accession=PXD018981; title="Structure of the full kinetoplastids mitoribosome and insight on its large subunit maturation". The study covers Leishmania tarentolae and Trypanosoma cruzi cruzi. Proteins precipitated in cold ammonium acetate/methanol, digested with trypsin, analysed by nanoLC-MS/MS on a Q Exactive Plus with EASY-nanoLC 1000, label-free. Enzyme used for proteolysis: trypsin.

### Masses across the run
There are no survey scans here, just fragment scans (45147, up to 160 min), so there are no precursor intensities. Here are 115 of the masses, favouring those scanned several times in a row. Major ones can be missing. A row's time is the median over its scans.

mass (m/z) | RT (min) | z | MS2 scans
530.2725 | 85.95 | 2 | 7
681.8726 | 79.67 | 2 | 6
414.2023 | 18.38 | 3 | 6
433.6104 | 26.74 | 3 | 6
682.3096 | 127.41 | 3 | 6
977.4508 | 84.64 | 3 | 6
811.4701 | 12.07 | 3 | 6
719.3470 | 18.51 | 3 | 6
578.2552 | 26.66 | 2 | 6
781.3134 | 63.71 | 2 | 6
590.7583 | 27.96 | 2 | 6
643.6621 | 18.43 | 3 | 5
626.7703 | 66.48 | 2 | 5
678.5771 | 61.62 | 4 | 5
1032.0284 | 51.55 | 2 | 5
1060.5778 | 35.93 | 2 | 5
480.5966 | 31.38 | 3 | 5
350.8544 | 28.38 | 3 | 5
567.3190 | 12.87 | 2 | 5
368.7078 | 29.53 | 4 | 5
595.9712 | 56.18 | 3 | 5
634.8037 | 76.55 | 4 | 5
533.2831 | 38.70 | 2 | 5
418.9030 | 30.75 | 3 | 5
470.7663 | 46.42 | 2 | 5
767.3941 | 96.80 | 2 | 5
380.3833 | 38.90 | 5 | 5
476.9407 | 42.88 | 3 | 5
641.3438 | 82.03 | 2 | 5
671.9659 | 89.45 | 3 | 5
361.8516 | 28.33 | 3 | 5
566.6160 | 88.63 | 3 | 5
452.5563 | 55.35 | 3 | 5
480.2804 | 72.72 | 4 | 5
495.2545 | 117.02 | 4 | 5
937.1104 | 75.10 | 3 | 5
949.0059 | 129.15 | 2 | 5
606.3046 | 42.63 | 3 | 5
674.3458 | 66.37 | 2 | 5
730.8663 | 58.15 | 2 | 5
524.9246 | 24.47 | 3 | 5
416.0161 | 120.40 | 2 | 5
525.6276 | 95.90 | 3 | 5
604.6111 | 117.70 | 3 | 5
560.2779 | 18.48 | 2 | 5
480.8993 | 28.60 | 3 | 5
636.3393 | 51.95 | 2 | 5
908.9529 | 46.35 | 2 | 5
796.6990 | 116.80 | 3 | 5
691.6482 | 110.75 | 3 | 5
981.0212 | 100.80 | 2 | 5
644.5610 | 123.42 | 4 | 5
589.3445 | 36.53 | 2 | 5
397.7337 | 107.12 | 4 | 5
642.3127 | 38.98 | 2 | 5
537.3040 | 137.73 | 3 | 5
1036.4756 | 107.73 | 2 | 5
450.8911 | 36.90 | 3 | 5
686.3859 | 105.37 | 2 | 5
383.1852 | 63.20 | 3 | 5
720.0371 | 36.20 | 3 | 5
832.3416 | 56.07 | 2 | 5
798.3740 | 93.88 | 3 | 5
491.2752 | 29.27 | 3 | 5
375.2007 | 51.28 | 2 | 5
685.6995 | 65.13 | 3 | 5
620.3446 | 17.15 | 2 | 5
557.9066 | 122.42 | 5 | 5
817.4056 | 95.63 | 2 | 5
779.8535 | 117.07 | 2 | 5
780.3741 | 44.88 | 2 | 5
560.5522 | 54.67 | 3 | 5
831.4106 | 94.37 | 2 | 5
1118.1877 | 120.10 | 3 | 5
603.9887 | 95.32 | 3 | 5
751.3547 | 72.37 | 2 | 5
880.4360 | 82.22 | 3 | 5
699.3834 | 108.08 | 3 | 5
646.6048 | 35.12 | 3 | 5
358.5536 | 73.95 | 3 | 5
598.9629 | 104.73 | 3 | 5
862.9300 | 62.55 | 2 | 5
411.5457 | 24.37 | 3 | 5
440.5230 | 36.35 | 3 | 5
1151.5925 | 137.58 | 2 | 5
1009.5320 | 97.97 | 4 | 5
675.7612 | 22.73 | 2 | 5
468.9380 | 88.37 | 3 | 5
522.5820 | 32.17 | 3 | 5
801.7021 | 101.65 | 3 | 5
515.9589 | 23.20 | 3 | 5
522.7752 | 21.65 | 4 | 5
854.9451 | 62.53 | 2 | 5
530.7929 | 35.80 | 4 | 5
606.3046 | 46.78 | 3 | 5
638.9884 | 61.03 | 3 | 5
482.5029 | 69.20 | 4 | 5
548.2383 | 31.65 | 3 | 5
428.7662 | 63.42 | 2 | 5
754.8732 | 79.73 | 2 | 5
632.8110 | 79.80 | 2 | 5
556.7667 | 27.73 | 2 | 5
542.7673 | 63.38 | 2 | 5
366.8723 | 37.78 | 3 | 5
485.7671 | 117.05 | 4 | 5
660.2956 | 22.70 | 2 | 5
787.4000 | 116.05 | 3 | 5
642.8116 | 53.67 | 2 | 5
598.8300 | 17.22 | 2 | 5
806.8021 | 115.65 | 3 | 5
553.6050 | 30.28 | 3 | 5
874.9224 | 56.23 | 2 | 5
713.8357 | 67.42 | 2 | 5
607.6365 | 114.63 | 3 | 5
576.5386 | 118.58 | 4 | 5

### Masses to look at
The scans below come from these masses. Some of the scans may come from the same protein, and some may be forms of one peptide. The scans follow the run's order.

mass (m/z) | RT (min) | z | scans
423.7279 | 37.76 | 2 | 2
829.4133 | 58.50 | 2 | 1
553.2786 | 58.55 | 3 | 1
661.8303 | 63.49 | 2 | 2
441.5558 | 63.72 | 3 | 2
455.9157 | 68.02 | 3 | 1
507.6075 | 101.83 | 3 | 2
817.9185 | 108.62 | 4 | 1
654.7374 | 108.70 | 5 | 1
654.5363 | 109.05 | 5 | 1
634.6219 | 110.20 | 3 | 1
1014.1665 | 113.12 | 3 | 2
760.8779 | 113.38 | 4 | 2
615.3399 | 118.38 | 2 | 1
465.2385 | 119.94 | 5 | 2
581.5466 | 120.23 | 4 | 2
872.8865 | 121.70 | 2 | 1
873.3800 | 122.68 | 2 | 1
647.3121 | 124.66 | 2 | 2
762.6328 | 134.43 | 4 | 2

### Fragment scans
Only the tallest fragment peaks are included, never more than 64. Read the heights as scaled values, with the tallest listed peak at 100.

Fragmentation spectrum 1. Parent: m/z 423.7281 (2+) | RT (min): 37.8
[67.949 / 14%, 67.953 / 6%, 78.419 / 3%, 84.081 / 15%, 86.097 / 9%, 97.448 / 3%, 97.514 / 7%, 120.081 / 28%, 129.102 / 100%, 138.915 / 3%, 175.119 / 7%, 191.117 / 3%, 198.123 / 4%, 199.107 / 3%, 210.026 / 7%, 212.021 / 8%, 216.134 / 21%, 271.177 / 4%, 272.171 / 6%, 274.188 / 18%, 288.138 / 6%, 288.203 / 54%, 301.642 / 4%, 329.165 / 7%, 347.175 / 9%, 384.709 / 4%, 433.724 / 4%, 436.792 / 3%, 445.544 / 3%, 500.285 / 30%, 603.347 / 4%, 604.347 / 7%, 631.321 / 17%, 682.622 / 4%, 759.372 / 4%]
Rank 1: SKMPDLR [95%]
Identified fragments: 288.203 y2, 500.285 y4, 216.134 b2, 631.321 y5, 84.081 Imm-K-NH3, 347.175 b3, 86.097 Imm-L/I, 329.165 b3-H2O, 175.119 y1, 271.177 y2-NH3, 198.123 b2-H2O, 199.107 b2-NH3

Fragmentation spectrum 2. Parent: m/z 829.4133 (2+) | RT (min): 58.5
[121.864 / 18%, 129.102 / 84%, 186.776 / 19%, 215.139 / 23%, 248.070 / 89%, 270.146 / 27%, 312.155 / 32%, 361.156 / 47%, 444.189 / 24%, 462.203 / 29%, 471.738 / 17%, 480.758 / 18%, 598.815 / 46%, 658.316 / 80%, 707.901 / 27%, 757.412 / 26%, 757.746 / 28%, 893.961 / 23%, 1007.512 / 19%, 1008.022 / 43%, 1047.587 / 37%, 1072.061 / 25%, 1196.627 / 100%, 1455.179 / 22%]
Rank 1: SC(cam)LTPVDVKPNDANK [90%]
Identified fragments: 1196.627 y11, 248.070 b2, 129.102 y1-H2O, 658.316 b6, 361.156 b3, 598.815 y11^2+, 312.155 internal PVD, 462.203 b4, 444.189 b4-H2O, 215.139 internal LT

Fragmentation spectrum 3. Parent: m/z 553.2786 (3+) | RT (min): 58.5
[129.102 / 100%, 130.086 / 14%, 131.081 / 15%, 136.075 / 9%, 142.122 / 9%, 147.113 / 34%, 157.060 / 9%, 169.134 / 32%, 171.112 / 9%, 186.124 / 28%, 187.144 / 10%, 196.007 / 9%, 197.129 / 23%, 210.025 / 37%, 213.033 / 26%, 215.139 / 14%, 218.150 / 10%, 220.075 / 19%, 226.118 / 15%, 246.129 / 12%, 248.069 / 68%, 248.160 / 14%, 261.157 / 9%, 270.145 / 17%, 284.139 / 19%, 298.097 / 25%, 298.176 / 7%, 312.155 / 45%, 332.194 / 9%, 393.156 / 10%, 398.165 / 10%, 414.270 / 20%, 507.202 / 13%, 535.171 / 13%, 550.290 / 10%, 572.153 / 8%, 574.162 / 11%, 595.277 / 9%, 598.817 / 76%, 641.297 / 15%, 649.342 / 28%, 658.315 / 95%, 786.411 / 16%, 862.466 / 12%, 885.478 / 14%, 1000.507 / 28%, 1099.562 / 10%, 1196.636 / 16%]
Same neutral mass as scan 2, at another charge and at about the same time. The peaks in common include scan 2's b2, b6, y11 and y11^2+.
Rank 1: SC(cam)LTPVDVKPNDANK [99%]
Identified fragments: 129.102 y1-H2O, 658.315 b6, 598.817 y11^2+, 248.069 b2, 312.155 internal PVD, 147.113 y1, 169.134 internal PV-CO, 1000.507 b9, 649.342 y12^2+, 197.129 internal PV, 220.075 a2, 1196.636 y11, 786.411 y7, 131.081 y2^2+, 130.086 y1-NH3, 215.139 internal LT, 885.478 y8, 398.165 internal PNDA, 550.290 y10^2+, 1099.562 y10, 187.144 internal LT-CO, 332.194 y3, 261.157 y2, 298.176 internal TPV

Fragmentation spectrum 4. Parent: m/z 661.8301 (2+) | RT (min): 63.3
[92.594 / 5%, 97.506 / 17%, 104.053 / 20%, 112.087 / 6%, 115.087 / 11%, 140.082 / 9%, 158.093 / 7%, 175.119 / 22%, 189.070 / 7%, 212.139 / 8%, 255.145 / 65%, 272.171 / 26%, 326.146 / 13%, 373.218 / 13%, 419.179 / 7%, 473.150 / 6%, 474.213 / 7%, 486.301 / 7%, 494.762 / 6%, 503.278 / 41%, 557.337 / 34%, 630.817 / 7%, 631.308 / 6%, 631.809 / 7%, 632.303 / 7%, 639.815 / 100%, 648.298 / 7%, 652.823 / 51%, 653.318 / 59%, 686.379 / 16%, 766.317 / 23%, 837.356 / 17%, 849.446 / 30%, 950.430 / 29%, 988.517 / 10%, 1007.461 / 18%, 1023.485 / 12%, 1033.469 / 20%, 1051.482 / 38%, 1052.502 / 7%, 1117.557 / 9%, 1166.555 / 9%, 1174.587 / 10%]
Rank 1: MGERYEALTPR [99%]
Identified fragments: 255.145 y2-NH3, 653.318 precursor-NH3^2+, 652.823 precursor-H2O^2+, 503.278 y8^2+, 1051.482 b9, 557.337 y5, 849.446 y7, 950.430 b8, 272.171 y2, 766.317 b6, 175.119 y1, 1033.469 b9-H2O, 104.053 Imm-M, 837.356 b7, 686.379 y6, 373.218 y3, 1023.485 a9, 1174.587 y10-NH3, 988.517 y8-NH3, 1117.557 y9-NH3, 486.301 y4, 474.213 b4, 419.179 b7^2+, 158.093 y1-NH3, 189.070 b2, 494.762 y8-NH3^2+, 112.087 Imm-R-NH3

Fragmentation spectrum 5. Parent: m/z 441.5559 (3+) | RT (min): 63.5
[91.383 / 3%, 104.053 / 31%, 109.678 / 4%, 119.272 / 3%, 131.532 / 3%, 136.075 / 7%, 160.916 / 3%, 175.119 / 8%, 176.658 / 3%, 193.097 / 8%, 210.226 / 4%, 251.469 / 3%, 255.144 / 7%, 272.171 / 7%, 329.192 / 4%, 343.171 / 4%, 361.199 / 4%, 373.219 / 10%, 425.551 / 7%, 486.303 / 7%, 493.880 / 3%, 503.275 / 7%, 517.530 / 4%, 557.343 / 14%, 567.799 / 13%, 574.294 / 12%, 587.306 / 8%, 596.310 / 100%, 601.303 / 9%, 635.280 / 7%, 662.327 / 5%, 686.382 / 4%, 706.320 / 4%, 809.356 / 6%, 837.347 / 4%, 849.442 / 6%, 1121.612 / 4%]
The same neutral mass as scan 4, at another charge and at about the same time. The peaks in common include that scan's y1, y2, y3, y4, y5, y6, y7 and y8^2+.
Rank 1: MGERYEALTPR [99%]
Identified fragments: 596.310 y10^2+, 104.053 Imm-M, 557.343 y5, 567.799 y9^2+, 373.219 y3, 175.119 y1, 587.306 y10-H2O^2+, 136.075 Imm-Y, 503.275 y8^2+, 255.144 y2-NH3, 272.171 y2, 486.303 y4, 849.442 y7, 809.356 a7, 837.347 b7, 343.171 internal GER, 686.382 y6

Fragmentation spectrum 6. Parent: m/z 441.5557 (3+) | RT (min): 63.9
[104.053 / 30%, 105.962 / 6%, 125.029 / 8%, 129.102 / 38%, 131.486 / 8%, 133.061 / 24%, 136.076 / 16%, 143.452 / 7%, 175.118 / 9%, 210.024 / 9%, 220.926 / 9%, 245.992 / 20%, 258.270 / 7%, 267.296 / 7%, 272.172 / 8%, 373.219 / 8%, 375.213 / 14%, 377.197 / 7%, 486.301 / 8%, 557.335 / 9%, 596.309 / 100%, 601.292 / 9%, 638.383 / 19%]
The same neutral mass as scan 4, in a different charge state. Shared peaks include that scan's y1, y2, y3, y4 and y5.
Rank 1: MGERYEALTPR [99%]
Identified fragments: 596.309 y10^2+, 104.053 Imm-M, 136.076 Imm-Y, 557.335 y5, 175.118 y1, 272.172 y2, 373.219 y3, 486.301 y4

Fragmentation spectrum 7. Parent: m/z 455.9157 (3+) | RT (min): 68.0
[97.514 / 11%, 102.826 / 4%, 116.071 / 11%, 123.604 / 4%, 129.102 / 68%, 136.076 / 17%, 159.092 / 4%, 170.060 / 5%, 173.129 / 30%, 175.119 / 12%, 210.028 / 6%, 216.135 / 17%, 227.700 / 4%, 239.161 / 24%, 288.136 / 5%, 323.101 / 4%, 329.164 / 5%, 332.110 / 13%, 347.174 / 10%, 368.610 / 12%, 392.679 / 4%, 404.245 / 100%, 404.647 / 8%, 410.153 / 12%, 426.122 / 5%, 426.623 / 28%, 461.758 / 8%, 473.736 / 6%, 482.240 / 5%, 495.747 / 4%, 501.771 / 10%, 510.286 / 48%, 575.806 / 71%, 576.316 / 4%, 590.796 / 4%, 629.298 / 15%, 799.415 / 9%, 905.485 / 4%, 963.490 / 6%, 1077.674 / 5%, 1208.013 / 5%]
Relative to scan 1, the neutral mass is about 519.28 Da heavier. The peaks in common include scan 1's b2, b3 and y1.
Rank 1: SKMPDLRYTVR [99%]
Identified fragments: 404.245 y6^2+, 575.806 y9^2+, 510.286 y8^2+, 216.135 b2, 136.076 Imm-Y, 175.119 y1, 501.771 y8-NH3^2+, 347.174 b3, 461.758 y7^2+, 329.164 b3-H2O, 905.485 y7-NH3

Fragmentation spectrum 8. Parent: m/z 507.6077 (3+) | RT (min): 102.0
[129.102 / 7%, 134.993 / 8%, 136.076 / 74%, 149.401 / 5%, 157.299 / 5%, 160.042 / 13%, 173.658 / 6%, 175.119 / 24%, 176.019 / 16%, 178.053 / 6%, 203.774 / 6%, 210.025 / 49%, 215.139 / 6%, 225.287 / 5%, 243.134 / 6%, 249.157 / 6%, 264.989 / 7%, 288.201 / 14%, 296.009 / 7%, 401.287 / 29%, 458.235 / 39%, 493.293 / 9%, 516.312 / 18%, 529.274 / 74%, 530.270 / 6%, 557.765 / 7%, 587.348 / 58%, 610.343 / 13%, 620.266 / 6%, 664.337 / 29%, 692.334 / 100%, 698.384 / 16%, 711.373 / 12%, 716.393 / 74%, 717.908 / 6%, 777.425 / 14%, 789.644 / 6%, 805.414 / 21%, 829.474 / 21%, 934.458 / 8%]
Rank 1: RVSDAYLEADILR [99%]
Identified fragments: 692.334 b6, 529.274 b5, 136.076 Imm-Y, 716.393 y6, 587.348 y5, 458.235 b4, 401.287 y3, 664.337 a6, 175.119 y1, 805.414 b7, 829.474 y7, 516.312 y4, 698.384 y6-H2O, 288.201 y2, 777.425 a7, 934.458 b8, 215.139 internal LE-CO, 243.134 internal LE

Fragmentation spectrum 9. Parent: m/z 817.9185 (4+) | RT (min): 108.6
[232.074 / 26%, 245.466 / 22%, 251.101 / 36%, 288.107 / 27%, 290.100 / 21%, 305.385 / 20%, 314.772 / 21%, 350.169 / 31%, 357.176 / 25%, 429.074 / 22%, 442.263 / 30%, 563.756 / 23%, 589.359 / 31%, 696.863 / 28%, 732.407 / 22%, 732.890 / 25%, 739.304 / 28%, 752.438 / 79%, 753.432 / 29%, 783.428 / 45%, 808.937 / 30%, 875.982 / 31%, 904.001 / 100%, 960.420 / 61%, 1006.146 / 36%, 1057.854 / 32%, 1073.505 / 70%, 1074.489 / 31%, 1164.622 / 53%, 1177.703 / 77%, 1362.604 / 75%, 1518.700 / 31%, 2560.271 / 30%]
Rank 1: AYQLMHSEISSDVGIAC(cam)IDPSKLPGHSKVK at M+1 [90%]
Identified fragments: 904.001 y17^2+, 752.438 y7, 1177.703 y11, 1362.604 b12, 1073.505 b9, 960.420 b8, 783.428 y14^2+, 589.359 y11^2+, 1518.700 b14, 232.074 internal AC(cam), 290.100 internal SSD

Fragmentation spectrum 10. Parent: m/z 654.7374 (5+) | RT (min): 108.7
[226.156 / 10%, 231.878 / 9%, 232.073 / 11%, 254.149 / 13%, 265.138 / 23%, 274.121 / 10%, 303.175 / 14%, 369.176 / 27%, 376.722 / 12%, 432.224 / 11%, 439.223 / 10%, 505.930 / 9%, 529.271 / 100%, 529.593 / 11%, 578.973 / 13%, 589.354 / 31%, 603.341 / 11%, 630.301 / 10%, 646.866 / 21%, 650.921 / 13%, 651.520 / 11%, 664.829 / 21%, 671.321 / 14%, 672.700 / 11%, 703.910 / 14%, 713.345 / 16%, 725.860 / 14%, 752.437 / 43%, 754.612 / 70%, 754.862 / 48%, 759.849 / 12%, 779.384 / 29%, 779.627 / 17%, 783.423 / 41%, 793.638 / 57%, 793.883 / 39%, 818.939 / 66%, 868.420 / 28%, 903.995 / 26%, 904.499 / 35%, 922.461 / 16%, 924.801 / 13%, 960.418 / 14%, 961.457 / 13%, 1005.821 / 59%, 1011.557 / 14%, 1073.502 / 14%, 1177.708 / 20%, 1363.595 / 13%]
Rank 1: AYQLMHSEISSDVGIAC(cam)IDPSKLPGHSKVK at M+2 [90%]
Identified fragments: 818.939 y15^2+, 752.437 y7, 783.423 y14^2+, 904.499 y17^2+ M+1, 589.354 y11^2+, 903.995 y17^2+, 646.866 y12^2+, 1177.708 y11, 1073.502 b9, 960.418 b8, 650.921 precursor-NH3^5+, 376.722 y7^2+, 759.849 b14^2+

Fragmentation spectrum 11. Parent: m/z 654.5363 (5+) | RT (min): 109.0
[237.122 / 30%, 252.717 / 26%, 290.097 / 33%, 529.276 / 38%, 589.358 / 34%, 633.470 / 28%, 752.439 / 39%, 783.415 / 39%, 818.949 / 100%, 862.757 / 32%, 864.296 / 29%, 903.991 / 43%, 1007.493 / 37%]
Rank 1: AYQLMHSEISSDVGIAC(cam)IDPSKLPGHSKVK at M+1 [60%]
Identified fragments: 818.949 y15^2+, 903.991 y17^2+, 752.439 y7, 783.415 y14^2+, 589.358 y11^2+, 290.097 internal SSD

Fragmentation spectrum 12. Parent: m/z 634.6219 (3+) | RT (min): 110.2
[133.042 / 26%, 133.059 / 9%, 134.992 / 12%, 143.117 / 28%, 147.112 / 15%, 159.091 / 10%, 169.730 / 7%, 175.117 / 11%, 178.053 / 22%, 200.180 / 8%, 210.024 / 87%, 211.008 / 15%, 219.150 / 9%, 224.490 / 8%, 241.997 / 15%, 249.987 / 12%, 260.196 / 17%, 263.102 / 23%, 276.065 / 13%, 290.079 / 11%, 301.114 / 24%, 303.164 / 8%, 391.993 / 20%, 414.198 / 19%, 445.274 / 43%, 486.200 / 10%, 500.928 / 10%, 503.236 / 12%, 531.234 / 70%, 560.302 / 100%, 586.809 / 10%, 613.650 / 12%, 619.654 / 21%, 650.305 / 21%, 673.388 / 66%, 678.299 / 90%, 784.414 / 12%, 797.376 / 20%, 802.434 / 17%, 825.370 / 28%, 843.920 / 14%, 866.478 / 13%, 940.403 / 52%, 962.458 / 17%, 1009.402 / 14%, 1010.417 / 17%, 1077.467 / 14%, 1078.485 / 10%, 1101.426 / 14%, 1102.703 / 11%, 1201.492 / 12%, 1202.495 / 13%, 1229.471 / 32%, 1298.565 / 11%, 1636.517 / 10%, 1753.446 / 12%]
Rank 1: RMNEFFDC(cam)ELN(deam)GQLK [99%]
Identified fragments: 560.302 y5, 678.299 b5, 531.234 b4, 673.388 y6, 940.403 b7, 445.274 y4, 1229.471 b9, 825.370 b6, 133.042 Imm-C(cam), 301.114 internal N(deam)GQ, 263.102 internal FD, 650.305 a5, 797.376 a6, 414.198 internal LN(deam)GQ, 962.458 y8, 802.434 y7, 260.196 y2, 147.112 y1, 276.065 internal DC(cam), 503.236 a4, 784.414 y7-H2O, 290.079 internal C(cam)E

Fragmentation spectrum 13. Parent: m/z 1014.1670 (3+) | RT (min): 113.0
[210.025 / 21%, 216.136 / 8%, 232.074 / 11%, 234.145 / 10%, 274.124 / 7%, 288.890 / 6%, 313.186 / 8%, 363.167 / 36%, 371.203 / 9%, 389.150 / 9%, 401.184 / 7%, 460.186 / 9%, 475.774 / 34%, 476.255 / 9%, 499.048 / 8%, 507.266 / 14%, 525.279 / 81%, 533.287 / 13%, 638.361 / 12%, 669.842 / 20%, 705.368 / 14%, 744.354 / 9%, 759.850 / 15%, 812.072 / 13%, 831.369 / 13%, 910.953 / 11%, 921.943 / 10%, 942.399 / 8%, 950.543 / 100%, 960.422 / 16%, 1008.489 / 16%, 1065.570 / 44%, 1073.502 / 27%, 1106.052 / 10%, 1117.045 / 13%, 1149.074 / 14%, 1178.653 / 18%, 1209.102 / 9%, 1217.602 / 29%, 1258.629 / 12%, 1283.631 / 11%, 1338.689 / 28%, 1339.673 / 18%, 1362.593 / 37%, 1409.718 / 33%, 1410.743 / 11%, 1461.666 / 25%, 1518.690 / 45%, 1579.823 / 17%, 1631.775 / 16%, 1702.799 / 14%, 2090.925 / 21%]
Rank 1: AYQLMHSEISSDVGIAC(cam)IDPSKLPGHSK [99%]
Identified fragments: 950.543 y9, 525.279 y5, 1518.690 b14, 1065.570 y10, 1362.593 b12, 363.167 b3, 475.774 y9^2+, 1409.718 y13, 1217.602 y23^2+, 1338.689 y12, 1073.502 b9, 1461.666 b13, 2090.925 b19, 669.842 y12^2+, 1178.653 y11, 1339.673 y25^2+, 1579.823 y15, 960.422 b8, 1631.775 b15, 1008.489 precursor-NH3^3+, 759.850 b14^2+, 705.368 y13^2+, 1149.074 y22^2+, 1702.799 b16, 507.266 y5-H2O, 831.369 b7, 533.287 y10^2+, 638.361 y6, 232.074 internal AC(cam), 234.145 y2, 460.186 internal AC(cam)ID, 744.354 b6, 476.255 b4, 1209.102 y23-NH3^2+, 371.203 y3, 389.150 internal C(cam)ID, 313.186 internal PSK, 216.136 y2-H2O, 942.399 b8-H2O

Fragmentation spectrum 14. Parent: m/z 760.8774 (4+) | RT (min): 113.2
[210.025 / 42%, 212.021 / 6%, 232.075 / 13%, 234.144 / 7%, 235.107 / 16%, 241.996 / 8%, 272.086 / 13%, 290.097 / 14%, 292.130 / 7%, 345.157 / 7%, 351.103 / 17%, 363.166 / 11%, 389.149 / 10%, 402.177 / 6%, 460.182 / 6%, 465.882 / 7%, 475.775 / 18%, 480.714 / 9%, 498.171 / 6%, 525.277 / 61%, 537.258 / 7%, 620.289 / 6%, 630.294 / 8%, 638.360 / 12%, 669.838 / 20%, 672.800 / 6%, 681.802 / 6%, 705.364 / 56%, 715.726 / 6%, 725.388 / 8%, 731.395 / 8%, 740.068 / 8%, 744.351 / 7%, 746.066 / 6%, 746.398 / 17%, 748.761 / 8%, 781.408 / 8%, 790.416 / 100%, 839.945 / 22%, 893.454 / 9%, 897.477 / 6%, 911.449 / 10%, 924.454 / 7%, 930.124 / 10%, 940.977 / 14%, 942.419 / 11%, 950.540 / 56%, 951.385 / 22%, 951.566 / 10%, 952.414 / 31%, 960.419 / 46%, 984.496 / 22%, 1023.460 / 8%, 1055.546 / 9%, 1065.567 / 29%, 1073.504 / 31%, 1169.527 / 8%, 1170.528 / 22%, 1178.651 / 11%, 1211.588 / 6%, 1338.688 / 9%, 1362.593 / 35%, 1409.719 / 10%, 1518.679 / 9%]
Same neutral mass as scan 13, in a different charge state and at about the same time. Shared peaks include scan 13's y9, y9^2+, y10, y11, y12, y12^2+, y13 and y13^2+.
Rank 1: AYQLMHSEISSDVGIAC(cam)IDPSKLPGHSK [99%]
Identified fragments: 790.416 y15^2+, 525.277 y5, 950.540 y9, 705.364 y13^2+, 960.419 b8, 1362.593 b12, 1073.504 b9, 1065.567 y10, 839.945 y16^2+, 984.496 y19^2+, 669.838 y12^2+, 475.775 y9^2+, 235.107 b2, 940.977 y18^2+, 290.097 internal SSD, 232.075 internal AC(cam), 272.086 internal SSD-H2O, 638.360 y6, 363.166 b3, 942.419 b8-H2O, 1178.651 y11, 1409.719 y13, 389.149 internal C(cam)ID, 893.454 y25^3+, 1338.688 y12, 1518.679 b14, 480.714 b8^2+, 781.408 y15-H2O^2+, 537.258 b9^2+, 744.351 b6, 234.144 y2, 292.130 internal YQ, 345.157 b3-H2O, 402.177 internal GIAC(cam), 681.802 b12^2+, 672.800 b12-H2O^2+, 460.182 internal AC(cam)ID

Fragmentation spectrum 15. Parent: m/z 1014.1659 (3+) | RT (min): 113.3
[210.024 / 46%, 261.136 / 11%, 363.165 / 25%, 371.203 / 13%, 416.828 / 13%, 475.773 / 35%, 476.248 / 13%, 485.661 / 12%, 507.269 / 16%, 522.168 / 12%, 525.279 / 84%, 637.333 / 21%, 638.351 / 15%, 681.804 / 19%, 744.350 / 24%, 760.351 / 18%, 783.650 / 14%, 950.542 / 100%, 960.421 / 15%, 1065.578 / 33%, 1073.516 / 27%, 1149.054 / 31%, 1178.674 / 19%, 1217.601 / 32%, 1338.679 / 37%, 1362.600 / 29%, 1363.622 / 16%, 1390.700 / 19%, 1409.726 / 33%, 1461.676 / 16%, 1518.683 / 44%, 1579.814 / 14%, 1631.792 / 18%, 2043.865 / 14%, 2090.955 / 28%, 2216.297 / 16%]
The same precursor as scan 13 and at about the same time. Recurring here: scan 13's y9^2+, y10, y11, y12, y13, y15, y22^2+ and y23^2+.
Rank 1: AYQLMHSEISSDVGIAC(cam)IDPSKLPGHSK [99%]
Identified fragments: 950.542 y9, 525.279 y5, 1518.683 b14, 1338.679 y12, 475.773 y9^2+, 1065.578 y10, 1409.726 y13, 1217.601 y23^2+, 1149.054 y22^2+, 1362.600 b12, 2090.955 b19, 1073.516 b9, 363.165 b3, 744.350 b6, 1178.674 y11, 681.804 b12^2+, 1631.792 b15, 1461.676 b13, 507.269 y5-H2O, 638.351 y6, 960.421 b8, 1579.814 y15, 371.203 y3, 476.248 b4

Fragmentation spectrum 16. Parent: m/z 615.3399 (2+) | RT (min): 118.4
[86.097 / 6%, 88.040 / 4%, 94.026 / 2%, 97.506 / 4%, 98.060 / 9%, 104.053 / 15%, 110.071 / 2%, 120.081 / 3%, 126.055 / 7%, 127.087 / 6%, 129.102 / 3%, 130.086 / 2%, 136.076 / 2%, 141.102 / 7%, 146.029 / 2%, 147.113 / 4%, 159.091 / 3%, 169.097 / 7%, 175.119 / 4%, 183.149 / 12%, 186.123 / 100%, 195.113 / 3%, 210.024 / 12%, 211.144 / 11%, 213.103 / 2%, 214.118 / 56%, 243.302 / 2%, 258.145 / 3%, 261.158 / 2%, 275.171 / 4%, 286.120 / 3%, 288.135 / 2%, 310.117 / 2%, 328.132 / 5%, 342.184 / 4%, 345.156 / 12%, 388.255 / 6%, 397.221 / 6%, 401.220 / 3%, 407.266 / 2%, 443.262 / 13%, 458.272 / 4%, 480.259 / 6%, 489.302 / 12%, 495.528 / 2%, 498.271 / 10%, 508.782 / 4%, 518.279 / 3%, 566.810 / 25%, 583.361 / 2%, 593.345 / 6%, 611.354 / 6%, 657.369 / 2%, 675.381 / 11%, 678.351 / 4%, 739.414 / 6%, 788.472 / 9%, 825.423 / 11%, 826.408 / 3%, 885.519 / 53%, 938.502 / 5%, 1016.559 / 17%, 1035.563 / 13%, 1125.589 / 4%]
Rank 1: NVMPLWTLQK [99%]
Identified fragments: 186.123 a2, 214.118 b2, 885.519 y7, 1016.559 y8, 104.053 Imm-M, 443.262 y7^2+, 489.302 y4, 183.149 internal PL-CO, 345.156 b3, 675.381 y5, 211.144 internal PL, 498.271 internal PLWT, 788.472 y6, 388.255 y3, 397.221 internal PLW, 611.354 internal PLWTL, 86.097 Imm-L/I, 739.414 internal PLWTLQ, 328.132 b3-NH3, 275.171 y2, 147.113 y1, 342.184 internal MPL, 508.782 y8^2+, 129.102 y1-H2O, 159.091 Imm-W, 258.145 y2-NH3, 401.220 internal LWT, 288.135 internal WT, 657.369 y5-H2O, 130.086 y1-NH3

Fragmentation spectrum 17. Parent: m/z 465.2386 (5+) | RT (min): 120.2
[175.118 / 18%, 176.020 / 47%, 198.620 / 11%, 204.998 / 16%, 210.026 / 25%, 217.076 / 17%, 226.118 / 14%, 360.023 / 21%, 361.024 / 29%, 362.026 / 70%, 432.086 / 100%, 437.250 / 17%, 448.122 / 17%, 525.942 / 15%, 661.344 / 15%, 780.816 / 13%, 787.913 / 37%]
Rank 1: C(cam)TMLNKPWDRFLVSHYVR [60%]
Identified fragments: 787.913 y12^2+, 175.118 y1, 437.250 y3, 661.344 y5

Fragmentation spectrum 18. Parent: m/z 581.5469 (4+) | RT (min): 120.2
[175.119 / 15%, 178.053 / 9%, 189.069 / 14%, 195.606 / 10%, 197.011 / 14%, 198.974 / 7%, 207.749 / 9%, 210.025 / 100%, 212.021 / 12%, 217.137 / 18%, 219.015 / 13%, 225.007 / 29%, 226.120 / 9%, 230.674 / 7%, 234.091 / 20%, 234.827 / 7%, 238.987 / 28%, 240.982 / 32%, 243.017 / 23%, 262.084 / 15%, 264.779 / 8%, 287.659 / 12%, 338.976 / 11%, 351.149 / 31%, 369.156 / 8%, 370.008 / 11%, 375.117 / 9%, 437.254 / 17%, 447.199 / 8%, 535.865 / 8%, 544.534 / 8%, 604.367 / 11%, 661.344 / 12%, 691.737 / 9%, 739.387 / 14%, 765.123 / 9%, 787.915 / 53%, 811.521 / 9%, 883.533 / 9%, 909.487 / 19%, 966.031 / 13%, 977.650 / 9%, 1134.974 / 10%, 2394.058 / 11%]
Rank 1: C(cam)TMLNKPWDRFLVSHYVR at M+1 [80%] or C(cam)TMLN(deam)KPWDRFLVSHYVR [5%]
Identified fragments for the first candidate: 787.915 y12^2+, 234.091 a2, 437.254 y3, 262.084 b2, 175.119 y1, 739.387 y11^2+, 661.344 y5, 287.659 y4^2+, 375.117 b3-H2O

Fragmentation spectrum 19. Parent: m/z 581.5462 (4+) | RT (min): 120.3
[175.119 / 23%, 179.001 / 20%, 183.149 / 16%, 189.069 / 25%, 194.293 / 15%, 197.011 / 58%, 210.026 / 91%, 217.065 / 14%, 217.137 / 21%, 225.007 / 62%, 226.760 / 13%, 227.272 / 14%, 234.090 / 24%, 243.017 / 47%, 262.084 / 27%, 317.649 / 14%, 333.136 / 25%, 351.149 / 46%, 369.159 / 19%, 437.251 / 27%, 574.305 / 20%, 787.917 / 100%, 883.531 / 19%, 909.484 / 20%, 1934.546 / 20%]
Rank 1: C(cam)TMLNKPWDRFLVSHYVR at M+1 [80%] or C(cam)TMLN(deam)KPWDRFLVSHYVR [10%]
Identified fragments for the first candidate: 787.917 y12^2+, 262.084 b2, 437.251 y3, 234.090 a2, 175.119 y1, 574.305 y4

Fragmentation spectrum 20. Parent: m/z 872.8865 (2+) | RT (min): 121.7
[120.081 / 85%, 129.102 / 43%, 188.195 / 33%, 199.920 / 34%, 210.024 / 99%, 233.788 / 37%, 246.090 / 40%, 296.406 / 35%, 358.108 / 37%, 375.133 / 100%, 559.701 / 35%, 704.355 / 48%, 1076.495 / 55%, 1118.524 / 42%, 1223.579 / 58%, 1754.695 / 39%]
Rank 1: MNEFFDC(cam)ELNGQLK [90%]
Identified fragments: 375.133 b3, 120.081 Imm-F, 1223.579 y10, 1076.495 y9, 129.102 y1-H2O, 246.090 b2, 358.108 b3-NH3

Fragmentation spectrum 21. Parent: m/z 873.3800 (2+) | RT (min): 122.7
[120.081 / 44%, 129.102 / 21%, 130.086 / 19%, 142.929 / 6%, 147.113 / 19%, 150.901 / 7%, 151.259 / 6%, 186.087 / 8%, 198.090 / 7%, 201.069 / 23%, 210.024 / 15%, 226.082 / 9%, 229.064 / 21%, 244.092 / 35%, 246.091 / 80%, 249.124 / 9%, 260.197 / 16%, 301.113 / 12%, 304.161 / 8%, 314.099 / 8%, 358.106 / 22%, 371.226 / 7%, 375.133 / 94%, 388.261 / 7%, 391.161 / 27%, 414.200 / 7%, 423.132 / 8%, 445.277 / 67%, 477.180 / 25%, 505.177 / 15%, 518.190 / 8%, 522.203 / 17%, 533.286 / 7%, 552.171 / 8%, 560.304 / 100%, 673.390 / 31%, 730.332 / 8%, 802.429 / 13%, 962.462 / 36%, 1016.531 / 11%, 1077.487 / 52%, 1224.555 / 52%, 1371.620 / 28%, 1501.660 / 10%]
Relative to scan 20, the neutral mass is about 0.99 Da heavier. Recurring here: scan 20's b2 and b3. Shifted by that mass: scan 20's y9 to 1077.487, y10 to 1224.555.
Rank 1: MNEFFDC(cam)ELN(deam)GQLK [99%]
Identified fragments: 560.304 y5, 375.133 b3, 246.091 b2, 445.277 y4, 1077.487 y9, 1224.555 y10, 120.081 Imm-F, 962.462 y8, 244.092 internal NE, 673.390 y6, 1371.620 y11, 391.161 internal NEF, 358.106 b3-NH3, 229.064 b2-NH3, 129.102 y1-H2O, 147.113 y1, 130.086 y1-NH3, 522.203 b4, 260.197 y2, 505.177 b4-NH3, 802.429 y7, 301.113 internal N(deam)GQ, 226.082 internal NE-H2O, 518.190 internal DC(cam)EL, 423.132 internal FDC(cam), 186.087 internal GQ, 371.226 y3-NH3, 414.200 internal LN(deam)GQ

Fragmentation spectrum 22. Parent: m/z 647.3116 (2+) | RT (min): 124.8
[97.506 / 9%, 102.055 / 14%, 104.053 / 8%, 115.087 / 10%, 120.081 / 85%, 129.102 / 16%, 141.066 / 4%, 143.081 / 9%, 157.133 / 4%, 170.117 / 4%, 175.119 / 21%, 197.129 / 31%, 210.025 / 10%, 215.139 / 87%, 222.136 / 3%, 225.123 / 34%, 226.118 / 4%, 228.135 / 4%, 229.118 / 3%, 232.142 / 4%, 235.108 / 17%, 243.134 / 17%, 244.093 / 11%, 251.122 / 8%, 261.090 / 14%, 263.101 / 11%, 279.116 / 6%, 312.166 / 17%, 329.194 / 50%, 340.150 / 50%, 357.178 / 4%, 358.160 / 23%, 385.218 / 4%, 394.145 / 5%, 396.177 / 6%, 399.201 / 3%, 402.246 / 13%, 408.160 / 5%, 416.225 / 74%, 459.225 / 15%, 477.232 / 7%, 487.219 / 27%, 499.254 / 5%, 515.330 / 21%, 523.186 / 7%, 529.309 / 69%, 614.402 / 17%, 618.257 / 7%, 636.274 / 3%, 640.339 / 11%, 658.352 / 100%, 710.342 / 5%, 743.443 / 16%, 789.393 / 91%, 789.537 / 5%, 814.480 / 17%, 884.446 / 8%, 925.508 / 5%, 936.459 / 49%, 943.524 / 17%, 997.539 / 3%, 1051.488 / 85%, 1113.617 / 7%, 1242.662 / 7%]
Rank 1: ELDFMELSPGR [99%]
Identified fragments: 658.352 y6, 789.393 y7, 215.139 a2, 120.081 Imm-F, 1051.488 y9, 416.225 y4, 529.309 y5, 329.194 y3, 340.150 b3-H2O, 936.459 y8, 225.123 b2-H2O, 487.219 b4-H2O, 358.160 b3, 175.119 y1, 235.108 internal DF-CO, 243.134 b2, 312.166 y3-NH3, 102.055 a1, 261.090 internal ME, 640.339 y6-H2O, 263.101 internal DF, 251.122 internal FM-CO, 104.053 Imm-M, 523.186 internal DFME, 618.257 b5-H2O, 279.116 internal FM, 408.160 internal FME, 394.145 internal DFM, 232.142 y2, 636.274 b5, 229.118 internal LD, 399.201 y4-NH3

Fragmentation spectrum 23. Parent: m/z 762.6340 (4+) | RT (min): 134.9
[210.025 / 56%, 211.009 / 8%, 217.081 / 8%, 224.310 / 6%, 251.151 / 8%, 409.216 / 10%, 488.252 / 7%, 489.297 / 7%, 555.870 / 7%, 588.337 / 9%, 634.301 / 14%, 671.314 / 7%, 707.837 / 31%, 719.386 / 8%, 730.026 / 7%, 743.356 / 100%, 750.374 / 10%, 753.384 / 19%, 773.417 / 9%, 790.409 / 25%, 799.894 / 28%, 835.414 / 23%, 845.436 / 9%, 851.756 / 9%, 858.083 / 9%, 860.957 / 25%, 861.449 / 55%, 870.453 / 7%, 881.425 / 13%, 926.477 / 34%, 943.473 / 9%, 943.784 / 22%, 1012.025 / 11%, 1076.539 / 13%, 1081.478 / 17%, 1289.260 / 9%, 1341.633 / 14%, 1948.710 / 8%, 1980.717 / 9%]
Rank 1: HLYAQHPYAWFAIASESNVAAMEGLAAK at M+1 [85%]
Identified fragments: 743.356 b12^2+, 861.449 y9, 707.837 b11^2+, 799.894 b13^2+, 790.409 y8, 835.414 b14^2+, 943.784 b26^3+, 634.301 b10^2+, 750.374 b6, 588.337 y6, 251.151 b2, 719.386 y7, 217.081 internal SE

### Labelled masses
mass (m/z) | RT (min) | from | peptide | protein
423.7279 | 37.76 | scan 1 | SKMPDLR | RESC1/2 CYTH-like domain-containing protein (A0A7J6Y1I5)
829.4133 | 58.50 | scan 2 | SC(cam)LTPVDVKPNDANK | RESC1/2 CYTH-like domain-containing protein (A0A7J6Y1I5)
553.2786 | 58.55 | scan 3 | SC(cam)LTPVDVKPNDANK | RESC1/2 CYTH-like domain-containing protein (A0A7J6Y1I5)
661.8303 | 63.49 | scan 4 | MGERYEALTPR | RESC1/2 CYTH-like domain-containing protein (A0A7J6Y1I5)
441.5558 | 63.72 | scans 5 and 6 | MGERYEALTPR | RESC1/2 CYTH-like domain-containing protein (A0A7J6Y1I5)
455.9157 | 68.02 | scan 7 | SKMPDLRYTVR | RESC1/2 CYTH-like domain-containing protein (A0A7J6Y1I5)
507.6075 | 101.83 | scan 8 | RVSDAYLEADILR | RESC1/2 CYTH-like domain-containing protein (A0A7J6Y1I5)
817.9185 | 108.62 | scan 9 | AYQLMHSEISSDVGIAC(cam)IDPSKLPGHSKVK at M+1 | RESC1/2 CYTH-like domain-containing protein (A0A7J6Y1I5)
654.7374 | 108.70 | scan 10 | AYQLMHSEISSDVGIAC(cam)IDPSKLPGHSKVK at M+2 | RESC1/2 CYTH-like domain-containing protein (A0A7J6Y1I5)
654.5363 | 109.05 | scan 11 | AYQLMHSEISSDVGIAC(cam)IDPSKLPGHSKVK at M+1 (uncertain) | RESC1/2 CYTH-like domain-containing protein (A0A7J6Y1I5), if the peptide is right
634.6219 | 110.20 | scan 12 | RMNEFFDC(cam)ELN(deam)GQLK | RESC1/2 CYTH-like domain-containing protein (A0A7J6Y1I5)
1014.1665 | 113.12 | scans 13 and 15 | AYQLMHSEISSDVGIAC(cam)IDPSKLPGHSK | RESC1/2 CYTH-like domain-containing protein (A0A7J6Y1I5)
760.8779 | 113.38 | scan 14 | AYQLMHSEISSDVGIAC(cam)IDPSKLPGHSK | RESC1/2 CYTH-like domain-containing protein (A0A7J6Y1I5)
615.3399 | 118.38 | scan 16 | NVMPLWTLQK | RESC1/2 CYTH-like domain-containing protein (A0A7J6Y1I5)
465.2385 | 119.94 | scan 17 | C(cam)TMLNKPWDRFLVSHYVR (uncertain) | RESC1/2 CYTH-like domain-containing protein (A0A7J6Y1I5), if the peptide is right
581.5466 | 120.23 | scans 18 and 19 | C(cam)TMLNKPWDRFLVSHYVR at M+1 (uncertain) | RESC1/2 CYTH-like domain-containing protein (A0A7J6Y1I5)
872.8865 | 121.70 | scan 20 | MNEFFDC(cam)ELNGQLK | RESC1/2 CYTH-like domain-containing protein (A0A7J6Y1I5)
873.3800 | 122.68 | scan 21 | MNEFFDC(cam)ELN(deam)GQLK | RESC1/2 CYTH-like domain-containing protein (A0A7J6Y1I5)
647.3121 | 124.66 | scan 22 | ELDFMELSPGR | RESC1/2 CYTH-like domain-containing protein (A0A7J6Y1I5)
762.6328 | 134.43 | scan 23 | HLYAQHPYAWFAIASESNVAAMEGLAAK at M+1 | RESC1/2 CYTH-like domain-containing protein (A0A7J6Y1I5)

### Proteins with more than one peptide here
- Scans 1, 2, 3, 4, 5, 6, 7, 8, 9, 10, 12, 13, 14, 15, 16, 18, 19, 20, 21, 22 and 23: 13 peptides of RESC1/2 CYTH-like domain-containing protein (ECC02_007007, A0A7J6Y1I5, Trypanosoma cruzi). These scans cover residues 144-210, 252-289, 308-351 and 359-371 of its 484 residues. Scans 11 and 17 may belong here too.